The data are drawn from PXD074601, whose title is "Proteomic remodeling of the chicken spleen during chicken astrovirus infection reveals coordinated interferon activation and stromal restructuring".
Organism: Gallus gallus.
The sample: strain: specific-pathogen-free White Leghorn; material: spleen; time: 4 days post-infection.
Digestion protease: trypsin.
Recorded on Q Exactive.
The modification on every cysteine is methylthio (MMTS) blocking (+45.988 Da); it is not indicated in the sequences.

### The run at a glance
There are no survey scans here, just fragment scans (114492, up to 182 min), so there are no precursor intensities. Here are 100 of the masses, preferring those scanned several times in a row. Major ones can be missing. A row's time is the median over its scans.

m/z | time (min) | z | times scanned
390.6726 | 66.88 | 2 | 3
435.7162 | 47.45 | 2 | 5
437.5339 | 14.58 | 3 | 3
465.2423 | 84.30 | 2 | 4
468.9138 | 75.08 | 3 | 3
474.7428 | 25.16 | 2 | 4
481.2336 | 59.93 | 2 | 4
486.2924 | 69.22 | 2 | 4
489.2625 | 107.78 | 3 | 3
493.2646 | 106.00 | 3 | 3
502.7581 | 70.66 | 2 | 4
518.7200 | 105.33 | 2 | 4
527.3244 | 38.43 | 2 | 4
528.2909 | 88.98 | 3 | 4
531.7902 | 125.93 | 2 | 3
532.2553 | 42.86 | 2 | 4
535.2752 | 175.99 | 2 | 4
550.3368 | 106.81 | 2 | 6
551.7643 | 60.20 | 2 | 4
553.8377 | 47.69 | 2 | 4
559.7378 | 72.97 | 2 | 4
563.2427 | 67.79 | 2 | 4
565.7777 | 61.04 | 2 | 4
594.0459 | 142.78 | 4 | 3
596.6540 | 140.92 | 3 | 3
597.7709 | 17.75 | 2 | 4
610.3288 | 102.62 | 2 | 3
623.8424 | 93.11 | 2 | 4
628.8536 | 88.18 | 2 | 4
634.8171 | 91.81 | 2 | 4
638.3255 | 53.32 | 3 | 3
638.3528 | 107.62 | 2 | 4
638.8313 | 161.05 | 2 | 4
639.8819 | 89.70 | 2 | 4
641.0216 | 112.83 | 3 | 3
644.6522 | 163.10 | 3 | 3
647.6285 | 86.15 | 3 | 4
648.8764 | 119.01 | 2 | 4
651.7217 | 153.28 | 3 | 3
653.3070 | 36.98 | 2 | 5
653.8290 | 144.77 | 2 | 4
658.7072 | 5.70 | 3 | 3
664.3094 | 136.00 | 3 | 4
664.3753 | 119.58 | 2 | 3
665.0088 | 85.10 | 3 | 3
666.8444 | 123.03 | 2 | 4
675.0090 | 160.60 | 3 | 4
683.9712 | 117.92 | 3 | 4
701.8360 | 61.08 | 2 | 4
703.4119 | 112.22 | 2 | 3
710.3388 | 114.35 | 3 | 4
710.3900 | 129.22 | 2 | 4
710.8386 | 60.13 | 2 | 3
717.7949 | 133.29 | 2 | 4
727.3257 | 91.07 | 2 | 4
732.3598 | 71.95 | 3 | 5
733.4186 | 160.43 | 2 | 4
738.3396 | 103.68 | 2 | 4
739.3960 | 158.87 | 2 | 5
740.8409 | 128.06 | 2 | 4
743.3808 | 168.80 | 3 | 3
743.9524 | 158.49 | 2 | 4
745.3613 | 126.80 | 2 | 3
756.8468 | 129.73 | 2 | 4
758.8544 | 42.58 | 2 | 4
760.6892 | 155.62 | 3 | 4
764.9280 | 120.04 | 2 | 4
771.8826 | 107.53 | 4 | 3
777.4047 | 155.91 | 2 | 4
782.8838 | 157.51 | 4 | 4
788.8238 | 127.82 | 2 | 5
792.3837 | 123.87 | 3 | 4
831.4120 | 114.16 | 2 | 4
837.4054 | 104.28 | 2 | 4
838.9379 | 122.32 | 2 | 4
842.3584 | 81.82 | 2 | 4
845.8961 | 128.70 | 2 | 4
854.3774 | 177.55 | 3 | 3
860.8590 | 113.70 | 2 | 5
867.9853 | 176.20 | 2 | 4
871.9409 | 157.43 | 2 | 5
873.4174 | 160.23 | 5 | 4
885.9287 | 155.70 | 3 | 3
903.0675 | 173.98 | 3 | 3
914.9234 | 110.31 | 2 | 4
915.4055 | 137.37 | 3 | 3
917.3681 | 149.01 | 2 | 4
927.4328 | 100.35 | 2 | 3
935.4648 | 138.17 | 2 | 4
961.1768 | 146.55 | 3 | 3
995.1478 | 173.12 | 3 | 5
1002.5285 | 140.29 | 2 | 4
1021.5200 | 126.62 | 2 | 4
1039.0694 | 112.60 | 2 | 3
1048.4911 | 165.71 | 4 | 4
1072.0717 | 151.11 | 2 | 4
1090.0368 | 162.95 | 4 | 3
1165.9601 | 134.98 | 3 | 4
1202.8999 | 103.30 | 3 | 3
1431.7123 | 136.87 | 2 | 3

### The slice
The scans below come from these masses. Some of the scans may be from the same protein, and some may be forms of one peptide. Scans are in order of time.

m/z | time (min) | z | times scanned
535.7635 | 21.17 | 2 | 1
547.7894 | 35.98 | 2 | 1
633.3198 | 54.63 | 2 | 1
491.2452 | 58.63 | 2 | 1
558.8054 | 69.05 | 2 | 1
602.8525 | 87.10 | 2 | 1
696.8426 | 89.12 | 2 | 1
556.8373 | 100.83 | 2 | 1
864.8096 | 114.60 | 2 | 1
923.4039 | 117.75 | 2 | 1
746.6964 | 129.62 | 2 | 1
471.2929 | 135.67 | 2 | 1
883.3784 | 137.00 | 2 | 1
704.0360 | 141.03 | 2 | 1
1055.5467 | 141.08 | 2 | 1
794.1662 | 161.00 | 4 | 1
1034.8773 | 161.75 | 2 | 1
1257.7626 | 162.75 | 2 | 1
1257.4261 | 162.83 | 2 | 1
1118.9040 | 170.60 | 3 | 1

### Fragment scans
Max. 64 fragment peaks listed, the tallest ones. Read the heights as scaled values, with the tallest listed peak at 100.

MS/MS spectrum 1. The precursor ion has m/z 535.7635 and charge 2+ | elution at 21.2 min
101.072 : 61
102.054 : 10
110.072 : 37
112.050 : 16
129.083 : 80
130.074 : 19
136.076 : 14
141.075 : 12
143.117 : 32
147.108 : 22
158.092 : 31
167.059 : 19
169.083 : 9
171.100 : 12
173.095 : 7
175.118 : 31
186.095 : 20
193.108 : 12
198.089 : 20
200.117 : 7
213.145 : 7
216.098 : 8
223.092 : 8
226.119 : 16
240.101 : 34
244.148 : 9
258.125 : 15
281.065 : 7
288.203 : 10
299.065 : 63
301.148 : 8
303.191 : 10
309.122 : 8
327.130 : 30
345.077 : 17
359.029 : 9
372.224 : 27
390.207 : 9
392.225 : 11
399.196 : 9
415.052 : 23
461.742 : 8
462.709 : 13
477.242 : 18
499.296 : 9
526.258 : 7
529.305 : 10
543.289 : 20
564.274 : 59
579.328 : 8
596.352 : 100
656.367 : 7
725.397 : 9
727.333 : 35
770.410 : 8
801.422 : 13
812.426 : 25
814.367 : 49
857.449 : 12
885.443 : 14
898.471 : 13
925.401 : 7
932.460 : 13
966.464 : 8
Peak labels: y3 372.224; y5 543.289; y6 656.367; y7 770.410; y8 885.443; y5-17 526.258; a2 158.092; Q immonium 101.072
Best candidate: NADNIGNPQK (confidence 75%)
From: Stabilin 1 (STAB1, A0A8V1AH50), if the peptide is right

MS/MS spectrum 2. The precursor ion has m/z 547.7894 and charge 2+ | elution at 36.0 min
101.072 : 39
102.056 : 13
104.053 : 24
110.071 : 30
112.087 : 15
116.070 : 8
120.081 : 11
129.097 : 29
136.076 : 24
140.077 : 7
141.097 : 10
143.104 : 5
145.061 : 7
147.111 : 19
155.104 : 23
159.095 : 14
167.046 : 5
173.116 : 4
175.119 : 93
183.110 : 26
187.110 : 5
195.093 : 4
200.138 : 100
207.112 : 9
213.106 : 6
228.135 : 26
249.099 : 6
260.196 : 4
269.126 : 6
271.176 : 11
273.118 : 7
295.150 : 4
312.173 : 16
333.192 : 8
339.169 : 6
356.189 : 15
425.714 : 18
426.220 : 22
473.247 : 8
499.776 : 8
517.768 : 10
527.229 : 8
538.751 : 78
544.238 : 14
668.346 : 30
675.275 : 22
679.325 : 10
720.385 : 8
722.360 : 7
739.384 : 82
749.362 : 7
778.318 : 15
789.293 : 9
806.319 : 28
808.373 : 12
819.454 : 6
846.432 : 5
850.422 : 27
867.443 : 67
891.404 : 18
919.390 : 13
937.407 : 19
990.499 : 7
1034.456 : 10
Peak labels: y1 175.119; y3 426.220; y5 668.346; y6 739.384; y7 867.443; b2 228.135; b3 356.189; y2-17 295.150; y6-17 722.360; y7-17 850.422; y7-17^2 425.714; b3-17 339.169; a2 200.138; Q immonium 101.072; E immonium 102.056; H immonium 110.071; R-17 immonium 112.087
Best candidate: NLQAELNHR (confidence 99%)
From: Acyl-coenzyme A oxidase (ACOX1, A0A8V1AKL4)

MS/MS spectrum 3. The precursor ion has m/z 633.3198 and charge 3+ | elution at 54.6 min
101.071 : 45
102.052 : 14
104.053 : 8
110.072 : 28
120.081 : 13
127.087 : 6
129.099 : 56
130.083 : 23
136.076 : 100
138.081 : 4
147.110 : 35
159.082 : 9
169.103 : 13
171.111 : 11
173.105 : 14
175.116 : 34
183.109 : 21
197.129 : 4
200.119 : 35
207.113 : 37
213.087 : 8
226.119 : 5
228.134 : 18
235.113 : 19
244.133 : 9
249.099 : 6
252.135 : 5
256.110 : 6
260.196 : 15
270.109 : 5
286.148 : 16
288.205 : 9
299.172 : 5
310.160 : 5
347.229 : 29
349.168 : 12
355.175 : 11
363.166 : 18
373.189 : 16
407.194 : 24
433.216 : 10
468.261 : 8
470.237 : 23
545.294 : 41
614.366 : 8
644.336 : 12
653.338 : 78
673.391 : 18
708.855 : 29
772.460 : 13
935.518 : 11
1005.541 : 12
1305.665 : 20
Peak labels: y1 147.110; y3 349.168; y5 545.294; y6 673.391; y7 772.460; y8 935.518; y8^2 468.261; y12 1305.665; y12^2 653.338; b3 363.166; y2-18 244.133; y12-18^2 644.336; y13-18^2 708.855; a2 207.113; int PV 197.129; int PD 213.087; int QV 228.134; int PDG 270.109; int AQV 299.172; Q immonium 101.071; Y immonium 136.076
Best candidate: YAQVEPDGTYVKPVSDK as its M+2 isotope (confidence 99%)
From: Acyl-coenzyme A oxidase (ACOX1, A0A8V1AKL4)

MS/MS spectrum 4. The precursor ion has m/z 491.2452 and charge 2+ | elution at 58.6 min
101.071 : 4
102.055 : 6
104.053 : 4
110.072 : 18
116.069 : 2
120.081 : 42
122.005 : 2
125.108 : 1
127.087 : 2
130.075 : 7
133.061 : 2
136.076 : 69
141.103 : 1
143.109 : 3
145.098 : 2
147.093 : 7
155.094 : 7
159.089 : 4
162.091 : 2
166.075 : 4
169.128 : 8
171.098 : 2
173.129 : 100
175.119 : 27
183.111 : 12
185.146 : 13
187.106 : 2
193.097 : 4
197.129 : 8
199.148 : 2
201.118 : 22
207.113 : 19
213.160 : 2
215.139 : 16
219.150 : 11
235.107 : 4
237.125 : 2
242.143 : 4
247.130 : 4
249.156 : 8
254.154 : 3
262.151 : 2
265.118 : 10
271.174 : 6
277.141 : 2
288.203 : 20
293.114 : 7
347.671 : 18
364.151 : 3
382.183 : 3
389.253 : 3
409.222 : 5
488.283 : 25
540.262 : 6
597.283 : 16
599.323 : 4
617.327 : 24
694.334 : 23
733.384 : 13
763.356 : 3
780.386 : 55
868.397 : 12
Peak labels: y1 175.119; y2 262.151; y3 409.222; y4 540.262; y5 597.283; y6 694.334; y6^2 347.671; y8 868.397; y7-18 763.356; y7-18^2 382.183; b2-18 183.111; a2 173.129; M immonium 104.053; F immonium 120.081
Best candidate: LSSPGMFSR (confidence 99%)
From: Stabilin 1 (STAB1, A0A8V1AH50)

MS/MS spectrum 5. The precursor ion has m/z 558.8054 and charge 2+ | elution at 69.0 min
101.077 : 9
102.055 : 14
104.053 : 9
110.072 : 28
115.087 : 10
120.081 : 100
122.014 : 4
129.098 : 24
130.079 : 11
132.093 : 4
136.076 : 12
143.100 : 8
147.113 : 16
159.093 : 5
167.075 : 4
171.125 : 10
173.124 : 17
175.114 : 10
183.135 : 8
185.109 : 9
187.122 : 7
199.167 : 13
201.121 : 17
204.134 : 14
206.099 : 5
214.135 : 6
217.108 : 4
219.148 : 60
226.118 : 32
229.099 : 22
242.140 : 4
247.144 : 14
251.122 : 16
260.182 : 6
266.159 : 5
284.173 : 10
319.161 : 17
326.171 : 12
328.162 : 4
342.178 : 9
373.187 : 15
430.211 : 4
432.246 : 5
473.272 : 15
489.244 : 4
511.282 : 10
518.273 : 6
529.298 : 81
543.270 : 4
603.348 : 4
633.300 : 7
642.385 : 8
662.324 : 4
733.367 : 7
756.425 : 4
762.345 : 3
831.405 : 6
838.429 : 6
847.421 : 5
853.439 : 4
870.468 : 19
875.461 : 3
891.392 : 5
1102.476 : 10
Peak labels: y1 147.113; y2 204.134; y3 319.161; y4 432.246; y5 529.298; y6 642.385; y7 756.425; y8 870.468; b2 247.144; y5-18 511.282; y8-17 853.439; a2 219.148; int PLD 326.171; int VNN 328.162; int NNI 342.178; F immonium 120.081
Best candidate: FVNNIPLDGK (confidence 99%)
From: Stabilin 1 (STAB1, A0A8V1AH50)

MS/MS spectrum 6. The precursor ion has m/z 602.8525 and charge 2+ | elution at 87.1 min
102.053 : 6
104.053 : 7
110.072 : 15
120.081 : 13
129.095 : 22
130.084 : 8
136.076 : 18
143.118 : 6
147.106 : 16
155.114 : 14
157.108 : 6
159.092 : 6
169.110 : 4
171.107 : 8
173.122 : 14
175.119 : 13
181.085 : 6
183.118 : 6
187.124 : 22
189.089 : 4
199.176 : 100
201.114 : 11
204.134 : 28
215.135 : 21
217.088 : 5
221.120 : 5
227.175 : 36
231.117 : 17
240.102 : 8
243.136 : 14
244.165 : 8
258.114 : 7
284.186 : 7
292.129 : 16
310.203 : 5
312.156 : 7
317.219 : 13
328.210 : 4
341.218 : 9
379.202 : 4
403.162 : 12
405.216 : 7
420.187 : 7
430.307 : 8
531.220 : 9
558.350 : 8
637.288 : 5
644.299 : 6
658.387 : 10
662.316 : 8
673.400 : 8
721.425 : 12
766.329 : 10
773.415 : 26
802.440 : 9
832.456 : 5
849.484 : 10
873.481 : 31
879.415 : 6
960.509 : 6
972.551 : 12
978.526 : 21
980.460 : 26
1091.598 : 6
Peak labels: y2 204.134; y3 317.219; y4 430.307; y6 721.425; y7 849.484; y8 978.526; b2 227.175; y7-17 832.456; y8-18 960.509; int YQL 405.216; int QYQ 420.187; Y immonium 136.076
Best candidate: LLEQYQLIGK (confidence 99%)
From: Stabilin 1 (STAB1, A0A8V1AH50)

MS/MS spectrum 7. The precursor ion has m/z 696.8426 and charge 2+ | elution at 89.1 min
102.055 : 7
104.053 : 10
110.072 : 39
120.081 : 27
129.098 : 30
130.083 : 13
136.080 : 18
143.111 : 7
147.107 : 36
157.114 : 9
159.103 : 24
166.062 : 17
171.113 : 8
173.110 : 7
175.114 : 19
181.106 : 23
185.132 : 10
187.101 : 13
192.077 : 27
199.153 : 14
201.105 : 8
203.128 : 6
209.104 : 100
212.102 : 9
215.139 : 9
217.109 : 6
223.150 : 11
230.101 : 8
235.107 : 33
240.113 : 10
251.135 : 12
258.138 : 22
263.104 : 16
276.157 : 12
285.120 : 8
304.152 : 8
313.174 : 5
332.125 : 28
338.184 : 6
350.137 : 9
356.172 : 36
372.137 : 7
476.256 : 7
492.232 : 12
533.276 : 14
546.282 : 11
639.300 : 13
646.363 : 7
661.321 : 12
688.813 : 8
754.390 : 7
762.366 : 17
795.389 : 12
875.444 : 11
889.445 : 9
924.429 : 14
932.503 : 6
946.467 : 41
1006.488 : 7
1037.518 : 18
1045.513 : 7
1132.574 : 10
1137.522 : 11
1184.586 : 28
Peak labels: y2 276.157; y4 492.232; y5 639.300; y7 795.389; y8 924.429; y9 1037.518; y10 1184.586; y11^2 661.321; b2 209.104; b3 356.172; b7 754.390; a2 181.106; E immonium 102.055; H immonium 110.072; F immonium 120.081
Best candidate: AHFLEGVFTDEK (confidence 99%)
From: Stabilin 1 (STAB1, A0A8V1AH50)

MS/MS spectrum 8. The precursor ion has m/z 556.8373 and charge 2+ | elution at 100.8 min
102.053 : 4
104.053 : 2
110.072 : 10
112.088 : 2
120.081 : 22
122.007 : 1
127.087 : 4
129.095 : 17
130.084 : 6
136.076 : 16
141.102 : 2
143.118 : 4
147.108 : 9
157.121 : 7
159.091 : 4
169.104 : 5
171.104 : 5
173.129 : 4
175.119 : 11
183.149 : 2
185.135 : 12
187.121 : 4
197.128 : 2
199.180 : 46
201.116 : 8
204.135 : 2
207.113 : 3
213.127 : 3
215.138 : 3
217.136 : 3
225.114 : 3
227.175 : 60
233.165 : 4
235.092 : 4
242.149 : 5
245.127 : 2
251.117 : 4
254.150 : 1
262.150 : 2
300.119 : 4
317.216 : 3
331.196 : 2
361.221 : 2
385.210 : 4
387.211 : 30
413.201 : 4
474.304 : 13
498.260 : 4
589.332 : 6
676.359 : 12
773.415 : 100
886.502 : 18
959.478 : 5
Peak labels: y1 175.119; y2 262.150; y3 361.221; y4 474.304; y5 589.332; y6 676.359; y7 773.415; y7^2 387.211; y8 886.502; b2 227.175; y2-17 245.127; a2 199.180; int PSD 300.119; int IPSD 413.201; R-17 immonium 112.088
Best candidate: ILIPSDLVSR (confidence 99%)
From: Stabilin 1 (STAB1, A0A8V1AH50)

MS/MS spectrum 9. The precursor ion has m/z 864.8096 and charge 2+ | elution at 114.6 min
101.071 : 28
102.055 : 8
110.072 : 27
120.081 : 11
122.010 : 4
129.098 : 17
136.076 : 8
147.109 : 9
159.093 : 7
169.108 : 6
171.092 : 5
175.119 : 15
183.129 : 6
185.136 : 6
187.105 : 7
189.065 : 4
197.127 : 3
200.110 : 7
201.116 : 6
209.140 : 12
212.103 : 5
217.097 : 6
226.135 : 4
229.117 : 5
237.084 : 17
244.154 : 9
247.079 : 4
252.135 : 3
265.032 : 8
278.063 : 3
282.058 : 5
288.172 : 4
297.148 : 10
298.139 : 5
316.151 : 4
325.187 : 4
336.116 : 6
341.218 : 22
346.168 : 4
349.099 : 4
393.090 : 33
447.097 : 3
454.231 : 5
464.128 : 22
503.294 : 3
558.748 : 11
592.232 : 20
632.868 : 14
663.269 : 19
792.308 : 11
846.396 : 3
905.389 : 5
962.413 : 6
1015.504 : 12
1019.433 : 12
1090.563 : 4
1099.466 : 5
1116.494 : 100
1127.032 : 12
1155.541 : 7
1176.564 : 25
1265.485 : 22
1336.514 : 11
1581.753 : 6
Peak labels: y1 175.119; y5 592.232; y6 663.269; y7 792.308; y8 905.389; y9 962.413; y10 1019.433; y11 1116.494; y11^2 558.748; y12 1265.485; y13 1336.514; b2 265.032; b3 393.090; b4 464.128; y11-17 1099.466; b4-17 447.097; int PGG 212.103; int CQ 278.063; int EAP 298.139; int PGGL 325.187; int CQA 349.099; int PGGLE 454.231; Q immonium 101.071; E immonium 102.055
Best candidate: DCQACPGGLEAPCGNR (confidence 99%)
From: Stabilin 1 (STAB1, A0A8V1AH50)

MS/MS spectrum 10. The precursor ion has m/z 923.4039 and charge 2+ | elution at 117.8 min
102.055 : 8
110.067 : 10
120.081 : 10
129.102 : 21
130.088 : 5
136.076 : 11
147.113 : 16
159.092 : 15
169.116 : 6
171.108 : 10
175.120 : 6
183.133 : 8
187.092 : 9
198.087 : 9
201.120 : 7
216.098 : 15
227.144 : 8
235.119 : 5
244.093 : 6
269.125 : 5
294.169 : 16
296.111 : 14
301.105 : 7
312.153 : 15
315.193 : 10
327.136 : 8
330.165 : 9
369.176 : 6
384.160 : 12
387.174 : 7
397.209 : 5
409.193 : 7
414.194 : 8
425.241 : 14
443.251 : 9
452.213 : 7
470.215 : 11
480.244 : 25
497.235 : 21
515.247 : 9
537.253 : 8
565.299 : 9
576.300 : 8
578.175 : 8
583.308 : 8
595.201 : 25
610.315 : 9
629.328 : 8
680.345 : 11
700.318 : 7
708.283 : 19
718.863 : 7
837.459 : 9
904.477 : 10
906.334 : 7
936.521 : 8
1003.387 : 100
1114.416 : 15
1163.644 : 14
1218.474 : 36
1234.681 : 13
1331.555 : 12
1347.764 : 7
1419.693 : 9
Peak labels: y1 147.113; y2 296.111; y3 409.193; y4 537.253; y5 700.318; y7 906.334; y8 1003.387; y10 1218.474; y11 1331.555; b4 414.194; b5 515.247; y1-18 129.102; y1-17 130.088; y9-17 1114.416; b5-18 497.235; b6-18 610.315; int PGCYQ 595.201; int PGCYQI 708.283; E immonium 102.055; Y immonium 136.076
Best candidate: LGENTLSQPGCYQICK (confidence 99%)
From: Stabilin 1 (STAB1, A0A8V1AH50)

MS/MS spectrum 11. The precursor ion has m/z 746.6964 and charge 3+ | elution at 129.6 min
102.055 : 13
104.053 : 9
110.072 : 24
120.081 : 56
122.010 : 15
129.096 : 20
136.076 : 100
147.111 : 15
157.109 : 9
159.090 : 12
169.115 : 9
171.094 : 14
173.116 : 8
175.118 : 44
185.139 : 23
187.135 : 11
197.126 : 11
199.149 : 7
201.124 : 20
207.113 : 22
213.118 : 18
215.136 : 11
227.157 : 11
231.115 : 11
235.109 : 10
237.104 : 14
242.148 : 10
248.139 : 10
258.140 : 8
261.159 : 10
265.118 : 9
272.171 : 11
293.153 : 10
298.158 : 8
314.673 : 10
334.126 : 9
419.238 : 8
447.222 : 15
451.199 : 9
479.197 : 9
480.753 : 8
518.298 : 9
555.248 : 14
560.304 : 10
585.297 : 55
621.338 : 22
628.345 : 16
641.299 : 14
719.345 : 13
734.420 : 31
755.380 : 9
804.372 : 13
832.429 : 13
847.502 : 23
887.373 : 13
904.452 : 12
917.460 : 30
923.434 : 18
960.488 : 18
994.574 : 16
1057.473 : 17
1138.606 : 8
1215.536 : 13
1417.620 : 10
Peak labels: y1 175.118; y5 585.297; y5^2 293.153; b7 719.345; b8 832.429; b9 960.488; b10^2 555.248; y1-18 157.109; E immonium 102.055; Y immonium 136.076
Best candidate: RGYIGDGIQCLEEAVPPTDR as its M+3 isotope (confidence 80%)
From: Stabilin 1 (STAB1, A0A8V1AH50), if the peptide is right

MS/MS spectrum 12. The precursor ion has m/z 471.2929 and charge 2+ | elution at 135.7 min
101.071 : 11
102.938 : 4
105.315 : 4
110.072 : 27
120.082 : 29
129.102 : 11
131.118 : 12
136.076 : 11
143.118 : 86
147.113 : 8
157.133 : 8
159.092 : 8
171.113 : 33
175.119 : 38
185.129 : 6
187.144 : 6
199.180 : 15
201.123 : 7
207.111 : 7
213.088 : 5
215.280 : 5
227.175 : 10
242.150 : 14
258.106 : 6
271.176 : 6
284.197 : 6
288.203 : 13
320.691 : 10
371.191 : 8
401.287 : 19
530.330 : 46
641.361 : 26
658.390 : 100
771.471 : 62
Peak labels: y1 175.119; y2 288.203; y3 401.287; y4 530.330; y5 658.390; y6 771.471; b2 171.113; b3 284.197; y2-17 271.176; y5-17 641.361; y5-18^2 320.691; a2 143.118; int LL-28 199.180; int LL 227.175; int LQ 242.150; int QE 258.106; int LQE 371.191; Q immonium 101.071
Best candidate: GLLQELLR (confidence 99%)
From: Stabilin 1 (STAB1, A0A8V1AH50)

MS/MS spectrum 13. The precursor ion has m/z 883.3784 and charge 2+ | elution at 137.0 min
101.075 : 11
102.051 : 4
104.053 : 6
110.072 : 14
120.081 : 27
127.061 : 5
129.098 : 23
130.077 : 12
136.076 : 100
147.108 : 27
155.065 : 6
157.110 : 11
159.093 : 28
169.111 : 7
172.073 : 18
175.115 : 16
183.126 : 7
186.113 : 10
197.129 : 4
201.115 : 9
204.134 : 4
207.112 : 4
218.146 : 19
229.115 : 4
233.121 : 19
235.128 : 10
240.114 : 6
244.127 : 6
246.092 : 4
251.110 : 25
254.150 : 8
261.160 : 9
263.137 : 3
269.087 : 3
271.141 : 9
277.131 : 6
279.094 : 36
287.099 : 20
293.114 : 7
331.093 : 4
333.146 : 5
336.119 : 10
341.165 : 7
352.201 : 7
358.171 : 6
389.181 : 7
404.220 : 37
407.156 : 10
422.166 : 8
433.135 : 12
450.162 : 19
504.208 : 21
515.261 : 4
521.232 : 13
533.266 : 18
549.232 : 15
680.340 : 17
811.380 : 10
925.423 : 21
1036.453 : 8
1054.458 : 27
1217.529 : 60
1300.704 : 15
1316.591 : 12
Peak labels: y2 218.146; y4 533.266; y5 680.340; y6 811.380; y7 925.423; y8 1054.458; y9 1217.529; y10 1316.591; b2 279.094; b3 336.119; b4 450.162; b5 549.232; y4-18 515.261; y8-18 1036.453; b4-17 433.135; a4 422.166; a5 521.232; int GN 172.073; int NM 246.092; int VY 263.137; int GNV 271.141; int DGN 287.099; int YE 293.114; int YEN 407.156; M immonium 104.053; F immonium 120.081; Y immonium 136.076; W immonium 159.093
Best candidate: YDGNVYENMFEWAK (confidence 99%)
From: Acyl-coenzyme A oxidase (ACOX1, A0A8V1AKL4)

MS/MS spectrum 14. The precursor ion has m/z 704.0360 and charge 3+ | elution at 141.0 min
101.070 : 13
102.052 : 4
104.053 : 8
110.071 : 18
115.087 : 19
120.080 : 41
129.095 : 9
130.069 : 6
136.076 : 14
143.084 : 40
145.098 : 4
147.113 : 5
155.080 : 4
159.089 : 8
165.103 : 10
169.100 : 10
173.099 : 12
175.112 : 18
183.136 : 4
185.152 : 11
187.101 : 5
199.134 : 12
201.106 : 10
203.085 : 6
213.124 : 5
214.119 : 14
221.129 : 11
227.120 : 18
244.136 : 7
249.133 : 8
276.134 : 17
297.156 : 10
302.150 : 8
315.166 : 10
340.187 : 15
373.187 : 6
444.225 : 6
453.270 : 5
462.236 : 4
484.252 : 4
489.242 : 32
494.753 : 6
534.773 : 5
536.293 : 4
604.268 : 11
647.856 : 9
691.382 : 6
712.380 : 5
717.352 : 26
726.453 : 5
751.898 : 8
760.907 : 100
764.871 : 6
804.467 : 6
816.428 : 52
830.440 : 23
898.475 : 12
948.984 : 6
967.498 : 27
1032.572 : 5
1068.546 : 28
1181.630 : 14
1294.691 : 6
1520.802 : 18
Peak labels: y5 489.242; y6 604.268; y7 717.352; y8 830.440; y9 967.498; y9^2 484.252; y10 1068.546; y10^2 534.773; y11 1181.630; y12^2 647.856; y13^2 712.380; y14 1520.802; y14^2 760.907; y16^2 898.475; b2 143.084; b3 214.119; b4 315.166; b5 462.236; y14-18^2 751.898; y15-17^2 816.428; b4-18 297.156; b5-18 444.225; a2 115.087; int FQ 276.134; int PEL 340.187; int FQP 373.187; int PELL 453.270; int PELLTH 691.382; Q immonium 101.070; H immonium 110.071; F immonium 120.080
Best candidate: AAATFQPELLTHILDGGAER (confidence 99%)
From: Acyl-coenzyme A oxidase (ACOX1, A0A8V1AKL4)

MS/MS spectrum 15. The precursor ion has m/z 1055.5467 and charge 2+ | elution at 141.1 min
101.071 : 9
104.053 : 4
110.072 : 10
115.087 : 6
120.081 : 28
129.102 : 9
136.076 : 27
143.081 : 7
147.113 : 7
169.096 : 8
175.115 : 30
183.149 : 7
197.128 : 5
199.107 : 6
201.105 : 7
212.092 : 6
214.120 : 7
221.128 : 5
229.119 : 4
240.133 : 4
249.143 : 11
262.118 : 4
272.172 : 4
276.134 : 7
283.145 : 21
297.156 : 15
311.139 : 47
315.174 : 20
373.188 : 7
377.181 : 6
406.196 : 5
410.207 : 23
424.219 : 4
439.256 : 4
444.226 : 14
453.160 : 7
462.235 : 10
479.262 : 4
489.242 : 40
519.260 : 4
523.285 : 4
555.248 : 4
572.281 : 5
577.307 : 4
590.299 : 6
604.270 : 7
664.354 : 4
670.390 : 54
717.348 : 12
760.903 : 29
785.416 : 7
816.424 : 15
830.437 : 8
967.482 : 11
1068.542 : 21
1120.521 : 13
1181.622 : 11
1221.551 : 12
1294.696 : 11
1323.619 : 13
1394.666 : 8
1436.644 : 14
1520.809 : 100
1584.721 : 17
The same neutral mass as scan 14, at another charge and at about the same time. Shared peaks include that scan's y6, y7, y8, y9, y10, y11, y14 and y14^2.
Peak labels: y5 489.242; y6 604.270; y7 717.348; y8 830.437; y9 967.482; y10 1068.542; y11 1181.622; y12 1294.696; y14 1520.809; y14^2 760.903; b2 143.081; b3 214.120; b5 462.235; b6 590.299; y15-17^2 816.424; b4-18 297.156; b5-18 444.226; b6-18 572.281; a2 115.087; int LD 229.119; int FQ 276.134; int FQP 373.188; int TFQ 377.181; int HILD 479.262; Q immonium 101.071; H immonium 110.072; F immonium 120.081
Best candidate: AAATFQPELLTHILDGGAER (confidence 99%)
From: Acyl-coenzyme A oxidase (ACOX1, A0A8V1AKL4)

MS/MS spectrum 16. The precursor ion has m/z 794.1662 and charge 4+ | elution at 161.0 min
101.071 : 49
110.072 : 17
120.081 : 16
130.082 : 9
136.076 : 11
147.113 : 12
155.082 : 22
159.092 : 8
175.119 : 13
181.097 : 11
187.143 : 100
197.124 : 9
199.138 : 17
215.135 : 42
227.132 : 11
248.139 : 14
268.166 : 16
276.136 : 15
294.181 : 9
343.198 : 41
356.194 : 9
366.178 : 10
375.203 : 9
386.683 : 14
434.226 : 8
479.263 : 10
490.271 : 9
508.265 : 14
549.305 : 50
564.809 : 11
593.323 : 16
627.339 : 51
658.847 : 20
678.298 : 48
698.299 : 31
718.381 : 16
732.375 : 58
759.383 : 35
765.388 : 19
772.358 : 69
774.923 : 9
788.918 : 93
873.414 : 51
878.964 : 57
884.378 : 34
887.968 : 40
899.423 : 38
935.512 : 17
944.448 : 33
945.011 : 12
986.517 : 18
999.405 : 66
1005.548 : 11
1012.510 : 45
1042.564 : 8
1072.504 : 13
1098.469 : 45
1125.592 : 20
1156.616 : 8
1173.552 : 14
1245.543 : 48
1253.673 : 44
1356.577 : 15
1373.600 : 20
Peak labels: y1 175.119; y6 772.358; y6^2 386.683; y7 873.414; y8 944.448; y9 1072.504; y10 1173.552; b7 765.388; b9^2 508.265; b10^2 564.809; b11^2 593.323; b12^2 658.847; b13^2 732.375; b14^2 788.918; b16^2 887.968; b16-18^2 878.964; b17-18^2 935.512; b19-18^2 1042.564; int DLH 366.178; int LDLH 479.263; Q immonium 101.071; H immonium 110.072; F immonium 120.081
Best candidate: GRPEPLDLHLGMFLPTLLTQATPEQQDR (confidence 99%)
From: Acyl-coenzyme A oxidase (ACOX1, A0A8V1AKL4)
Probably mixed in: TIQFVDWCPTGFK, 2+, precursor 794.37. Ions: y1 147.113; y2 294.181; b3 343.198; y5 549.305; y6 698.299; y7 884.378; y8 999.405; y9 1098.469; y10 1245.543; y11 1373.600

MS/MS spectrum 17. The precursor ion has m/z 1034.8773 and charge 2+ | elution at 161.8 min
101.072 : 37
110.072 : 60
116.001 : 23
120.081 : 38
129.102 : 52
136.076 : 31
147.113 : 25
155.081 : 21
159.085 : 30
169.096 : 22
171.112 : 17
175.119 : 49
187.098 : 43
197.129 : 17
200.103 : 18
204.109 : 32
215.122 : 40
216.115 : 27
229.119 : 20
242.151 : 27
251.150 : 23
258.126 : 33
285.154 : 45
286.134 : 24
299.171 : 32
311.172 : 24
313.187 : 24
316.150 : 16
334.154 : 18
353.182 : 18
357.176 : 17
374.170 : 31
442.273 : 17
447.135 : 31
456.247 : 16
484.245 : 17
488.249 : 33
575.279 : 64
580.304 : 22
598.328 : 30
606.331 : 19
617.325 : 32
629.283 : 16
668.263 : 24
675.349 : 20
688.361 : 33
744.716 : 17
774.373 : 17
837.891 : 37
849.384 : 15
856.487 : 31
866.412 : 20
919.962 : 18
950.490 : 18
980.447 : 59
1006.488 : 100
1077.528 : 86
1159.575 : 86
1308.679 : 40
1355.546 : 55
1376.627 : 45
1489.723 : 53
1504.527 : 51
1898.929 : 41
Peak labels: y1 175.119; y5 668.263; y12 1355.546; y13 1504.527; b3 316.150; b4-18 447.135; F immonium 120.081
Best candidate: DVTCVCPDGFVGDGTWCR as its M+1 isotope (confidence 80%)
From: Stabilin 1 (STAB1, A0A8V1AH50), if the peptide is right

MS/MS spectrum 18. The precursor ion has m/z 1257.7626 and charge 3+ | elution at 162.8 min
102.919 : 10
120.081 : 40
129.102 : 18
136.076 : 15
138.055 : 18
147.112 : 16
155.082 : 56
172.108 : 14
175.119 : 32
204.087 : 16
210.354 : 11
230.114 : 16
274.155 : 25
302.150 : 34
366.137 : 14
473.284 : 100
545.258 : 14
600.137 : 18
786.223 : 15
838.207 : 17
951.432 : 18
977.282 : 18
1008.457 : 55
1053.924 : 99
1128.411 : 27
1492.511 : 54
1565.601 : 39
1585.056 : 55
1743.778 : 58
Peak labels: y1 175.119; y4 473.284; y8 951.432; y9 1008.457; y20^2 1053.924; y21^2 1128.411; y27^2 1492.511; b5 600.137; b6 786.223; int PG 155.082; int PGF 302.150; F immonium 120.081; Y immonium 136.076
Best candidate: CCPGFWGTECYECPGGSENPCSSHGTCLDGIQR as its M+2 isotope (confidence 90%)
From: Stabilin 1 (STAB1, A0A8V1AH50)

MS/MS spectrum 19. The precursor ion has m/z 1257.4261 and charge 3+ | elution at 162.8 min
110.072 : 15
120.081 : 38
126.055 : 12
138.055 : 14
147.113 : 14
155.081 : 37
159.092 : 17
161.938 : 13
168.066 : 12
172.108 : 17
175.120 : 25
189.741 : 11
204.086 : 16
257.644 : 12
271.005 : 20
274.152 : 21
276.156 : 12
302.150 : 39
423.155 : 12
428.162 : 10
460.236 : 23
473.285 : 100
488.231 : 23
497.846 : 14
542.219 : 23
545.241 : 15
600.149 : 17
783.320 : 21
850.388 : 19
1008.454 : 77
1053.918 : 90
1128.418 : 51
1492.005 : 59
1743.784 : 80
Peak labels: y1 175.120; y4 473.285; y7 850.388; y9 1008.454; y14^2 783.320; y20^2 1053.918; y21^2 1128.418; b5 600.149; a2 271.005; int PG 155.081; int PGF 302.150; int PGFW 488.231; int PGGSEN 542.219; H immonium 110.072; F immonium 120.081; W immonium 159.092
Best candidate: CCPGFWGTECYECPGGSENPCSSHGTCLDGIQR as its M+1 isotope (confidence 90%)
From: Stabilin 1 (STAB1, A0A8V1AH50)

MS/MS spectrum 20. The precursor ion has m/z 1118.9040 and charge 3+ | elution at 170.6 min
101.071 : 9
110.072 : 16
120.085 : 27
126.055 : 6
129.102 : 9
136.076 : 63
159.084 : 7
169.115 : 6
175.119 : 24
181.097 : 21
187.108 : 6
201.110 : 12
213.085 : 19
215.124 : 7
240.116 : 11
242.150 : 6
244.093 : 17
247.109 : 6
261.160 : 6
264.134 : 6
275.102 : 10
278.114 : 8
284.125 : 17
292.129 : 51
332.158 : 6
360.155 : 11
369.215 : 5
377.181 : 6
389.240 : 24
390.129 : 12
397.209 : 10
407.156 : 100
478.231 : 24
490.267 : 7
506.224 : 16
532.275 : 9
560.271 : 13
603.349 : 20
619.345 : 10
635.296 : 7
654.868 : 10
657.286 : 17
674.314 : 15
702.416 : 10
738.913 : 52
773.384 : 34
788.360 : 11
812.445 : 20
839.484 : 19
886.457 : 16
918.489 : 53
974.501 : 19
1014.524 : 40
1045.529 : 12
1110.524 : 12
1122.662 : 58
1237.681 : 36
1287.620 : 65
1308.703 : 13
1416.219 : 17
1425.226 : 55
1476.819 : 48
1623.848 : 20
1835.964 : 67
Peak labels: y1 175.119; y5 603.349; y6 702.416; y7 839.484; y10 1122.662; y11 1237.681; y11^2 619.345; y12^2 654.868; y14 1476.819; y14^2 738.913; y15^2 812.445; y17 1835.964; y17^2 918.489; b2 292.129; b3 407.156; b4 506.224; b2-17 275.102; b3-17 390.129; a2 264.134; a4 478.231; int PD 213.085; int LQ 242.150; int QD 244.093; int YN 278.114; int PGE 284.125; int PDF 360.155; int YNV 377.181; int PGEL 397.209; int LYNV 490.267; int PGELY 560.271; int PGELYN 674.314; Q immonium 101.071; H immonium 110.072; Y immonium 136.076
Best candidate: YQDVPGELYNVLQPDFPAAN[Deamidated]GIIHVVDTLR (confidence 90%)
From: Stabilin 1 (STAB1, A0A8V1AH50)

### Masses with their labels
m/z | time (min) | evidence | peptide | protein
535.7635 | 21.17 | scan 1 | NADNIGNPQK (uncertain) | STAB1, if the peptide is right
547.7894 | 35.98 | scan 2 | NLQAELNHR | ACOX1
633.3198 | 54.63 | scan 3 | YAQVEPDGTYVKPVSDK as its M+2 isotope | ACOX1
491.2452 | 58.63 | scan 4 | LSSPGMFSR | STAB1
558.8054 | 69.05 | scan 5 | FVNNIPLDGK | STAB1
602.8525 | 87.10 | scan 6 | LLEQYQLIGK | STAB1
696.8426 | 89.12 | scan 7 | AHFLEGVFTDEK | STAB1
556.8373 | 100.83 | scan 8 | ILIPSDLVSR | STAB1
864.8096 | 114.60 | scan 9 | DCQACPGGLEAPCGNR | STAB1
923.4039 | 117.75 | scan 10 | LGENTLSQPGCYQICK | STAB1
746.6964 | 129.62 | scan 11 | RGYIGDGIQCLEEAVPPTDR as its M+3 isotope (uncertain) | STAB1, if the peptide is right
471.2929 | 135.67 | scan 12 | GLLQELLR | STAB1
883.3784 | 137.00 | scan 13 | YDGNVYENMFEWAK | ACOX1
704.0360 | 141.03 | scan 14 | AAATFQPELLTHILDGGAER | ACOX1
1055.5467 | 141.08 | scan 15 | AAATFQPELLTHILDGGAER | ACOX1
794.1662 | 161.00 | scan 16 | GRPEPLDLHLGMFLPTLLTQATPEQQDR | ACOX1
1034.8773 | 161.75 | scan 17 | DVTCVCPDGFVGDGTWCR as its M+1 isotope (uncertain) | STAB1, if the peptide is right
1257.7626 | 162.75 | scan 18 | CCPGFWGTECYECPGGSENPCSSHGTCLDGIQR as its M+2 isotope | STAB1
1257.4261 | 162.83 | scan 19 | CCPGFWGTECYECPGGSENPCSSHGTCLDGIQR as its M+1 isotope | STAB1
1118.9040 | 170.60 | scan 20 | YQDVPGELYNVLQPDFPAAN[Deamidated]GIIHVVDTLR | STAB1

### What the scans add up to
- Scans 2, 3, 13, 14, 15 and 16: 5 peptides of Acyl-coenzyme A oxidase (ACOX1, A0A8V1AKL4). These scans cover residues 94-113, 179-206, 340-356, 585-593 and 708-721 of its 745 residues.
- Scans 4, 5, 6, 7, 8, 9, 10, 12, 18, 19 and 20: 10 peptides of Stabilin 1 (STAB1, A0A8V1AH50). These scans cover residues 78-93, 101-133, 370-378, 467-496, 1057-1068, 1151-1160, 1235-1244, 1647-1654, 1717-1726 and 1986-2001 of its 2623 residues. Scans 1, 11 and 17 may belong here too.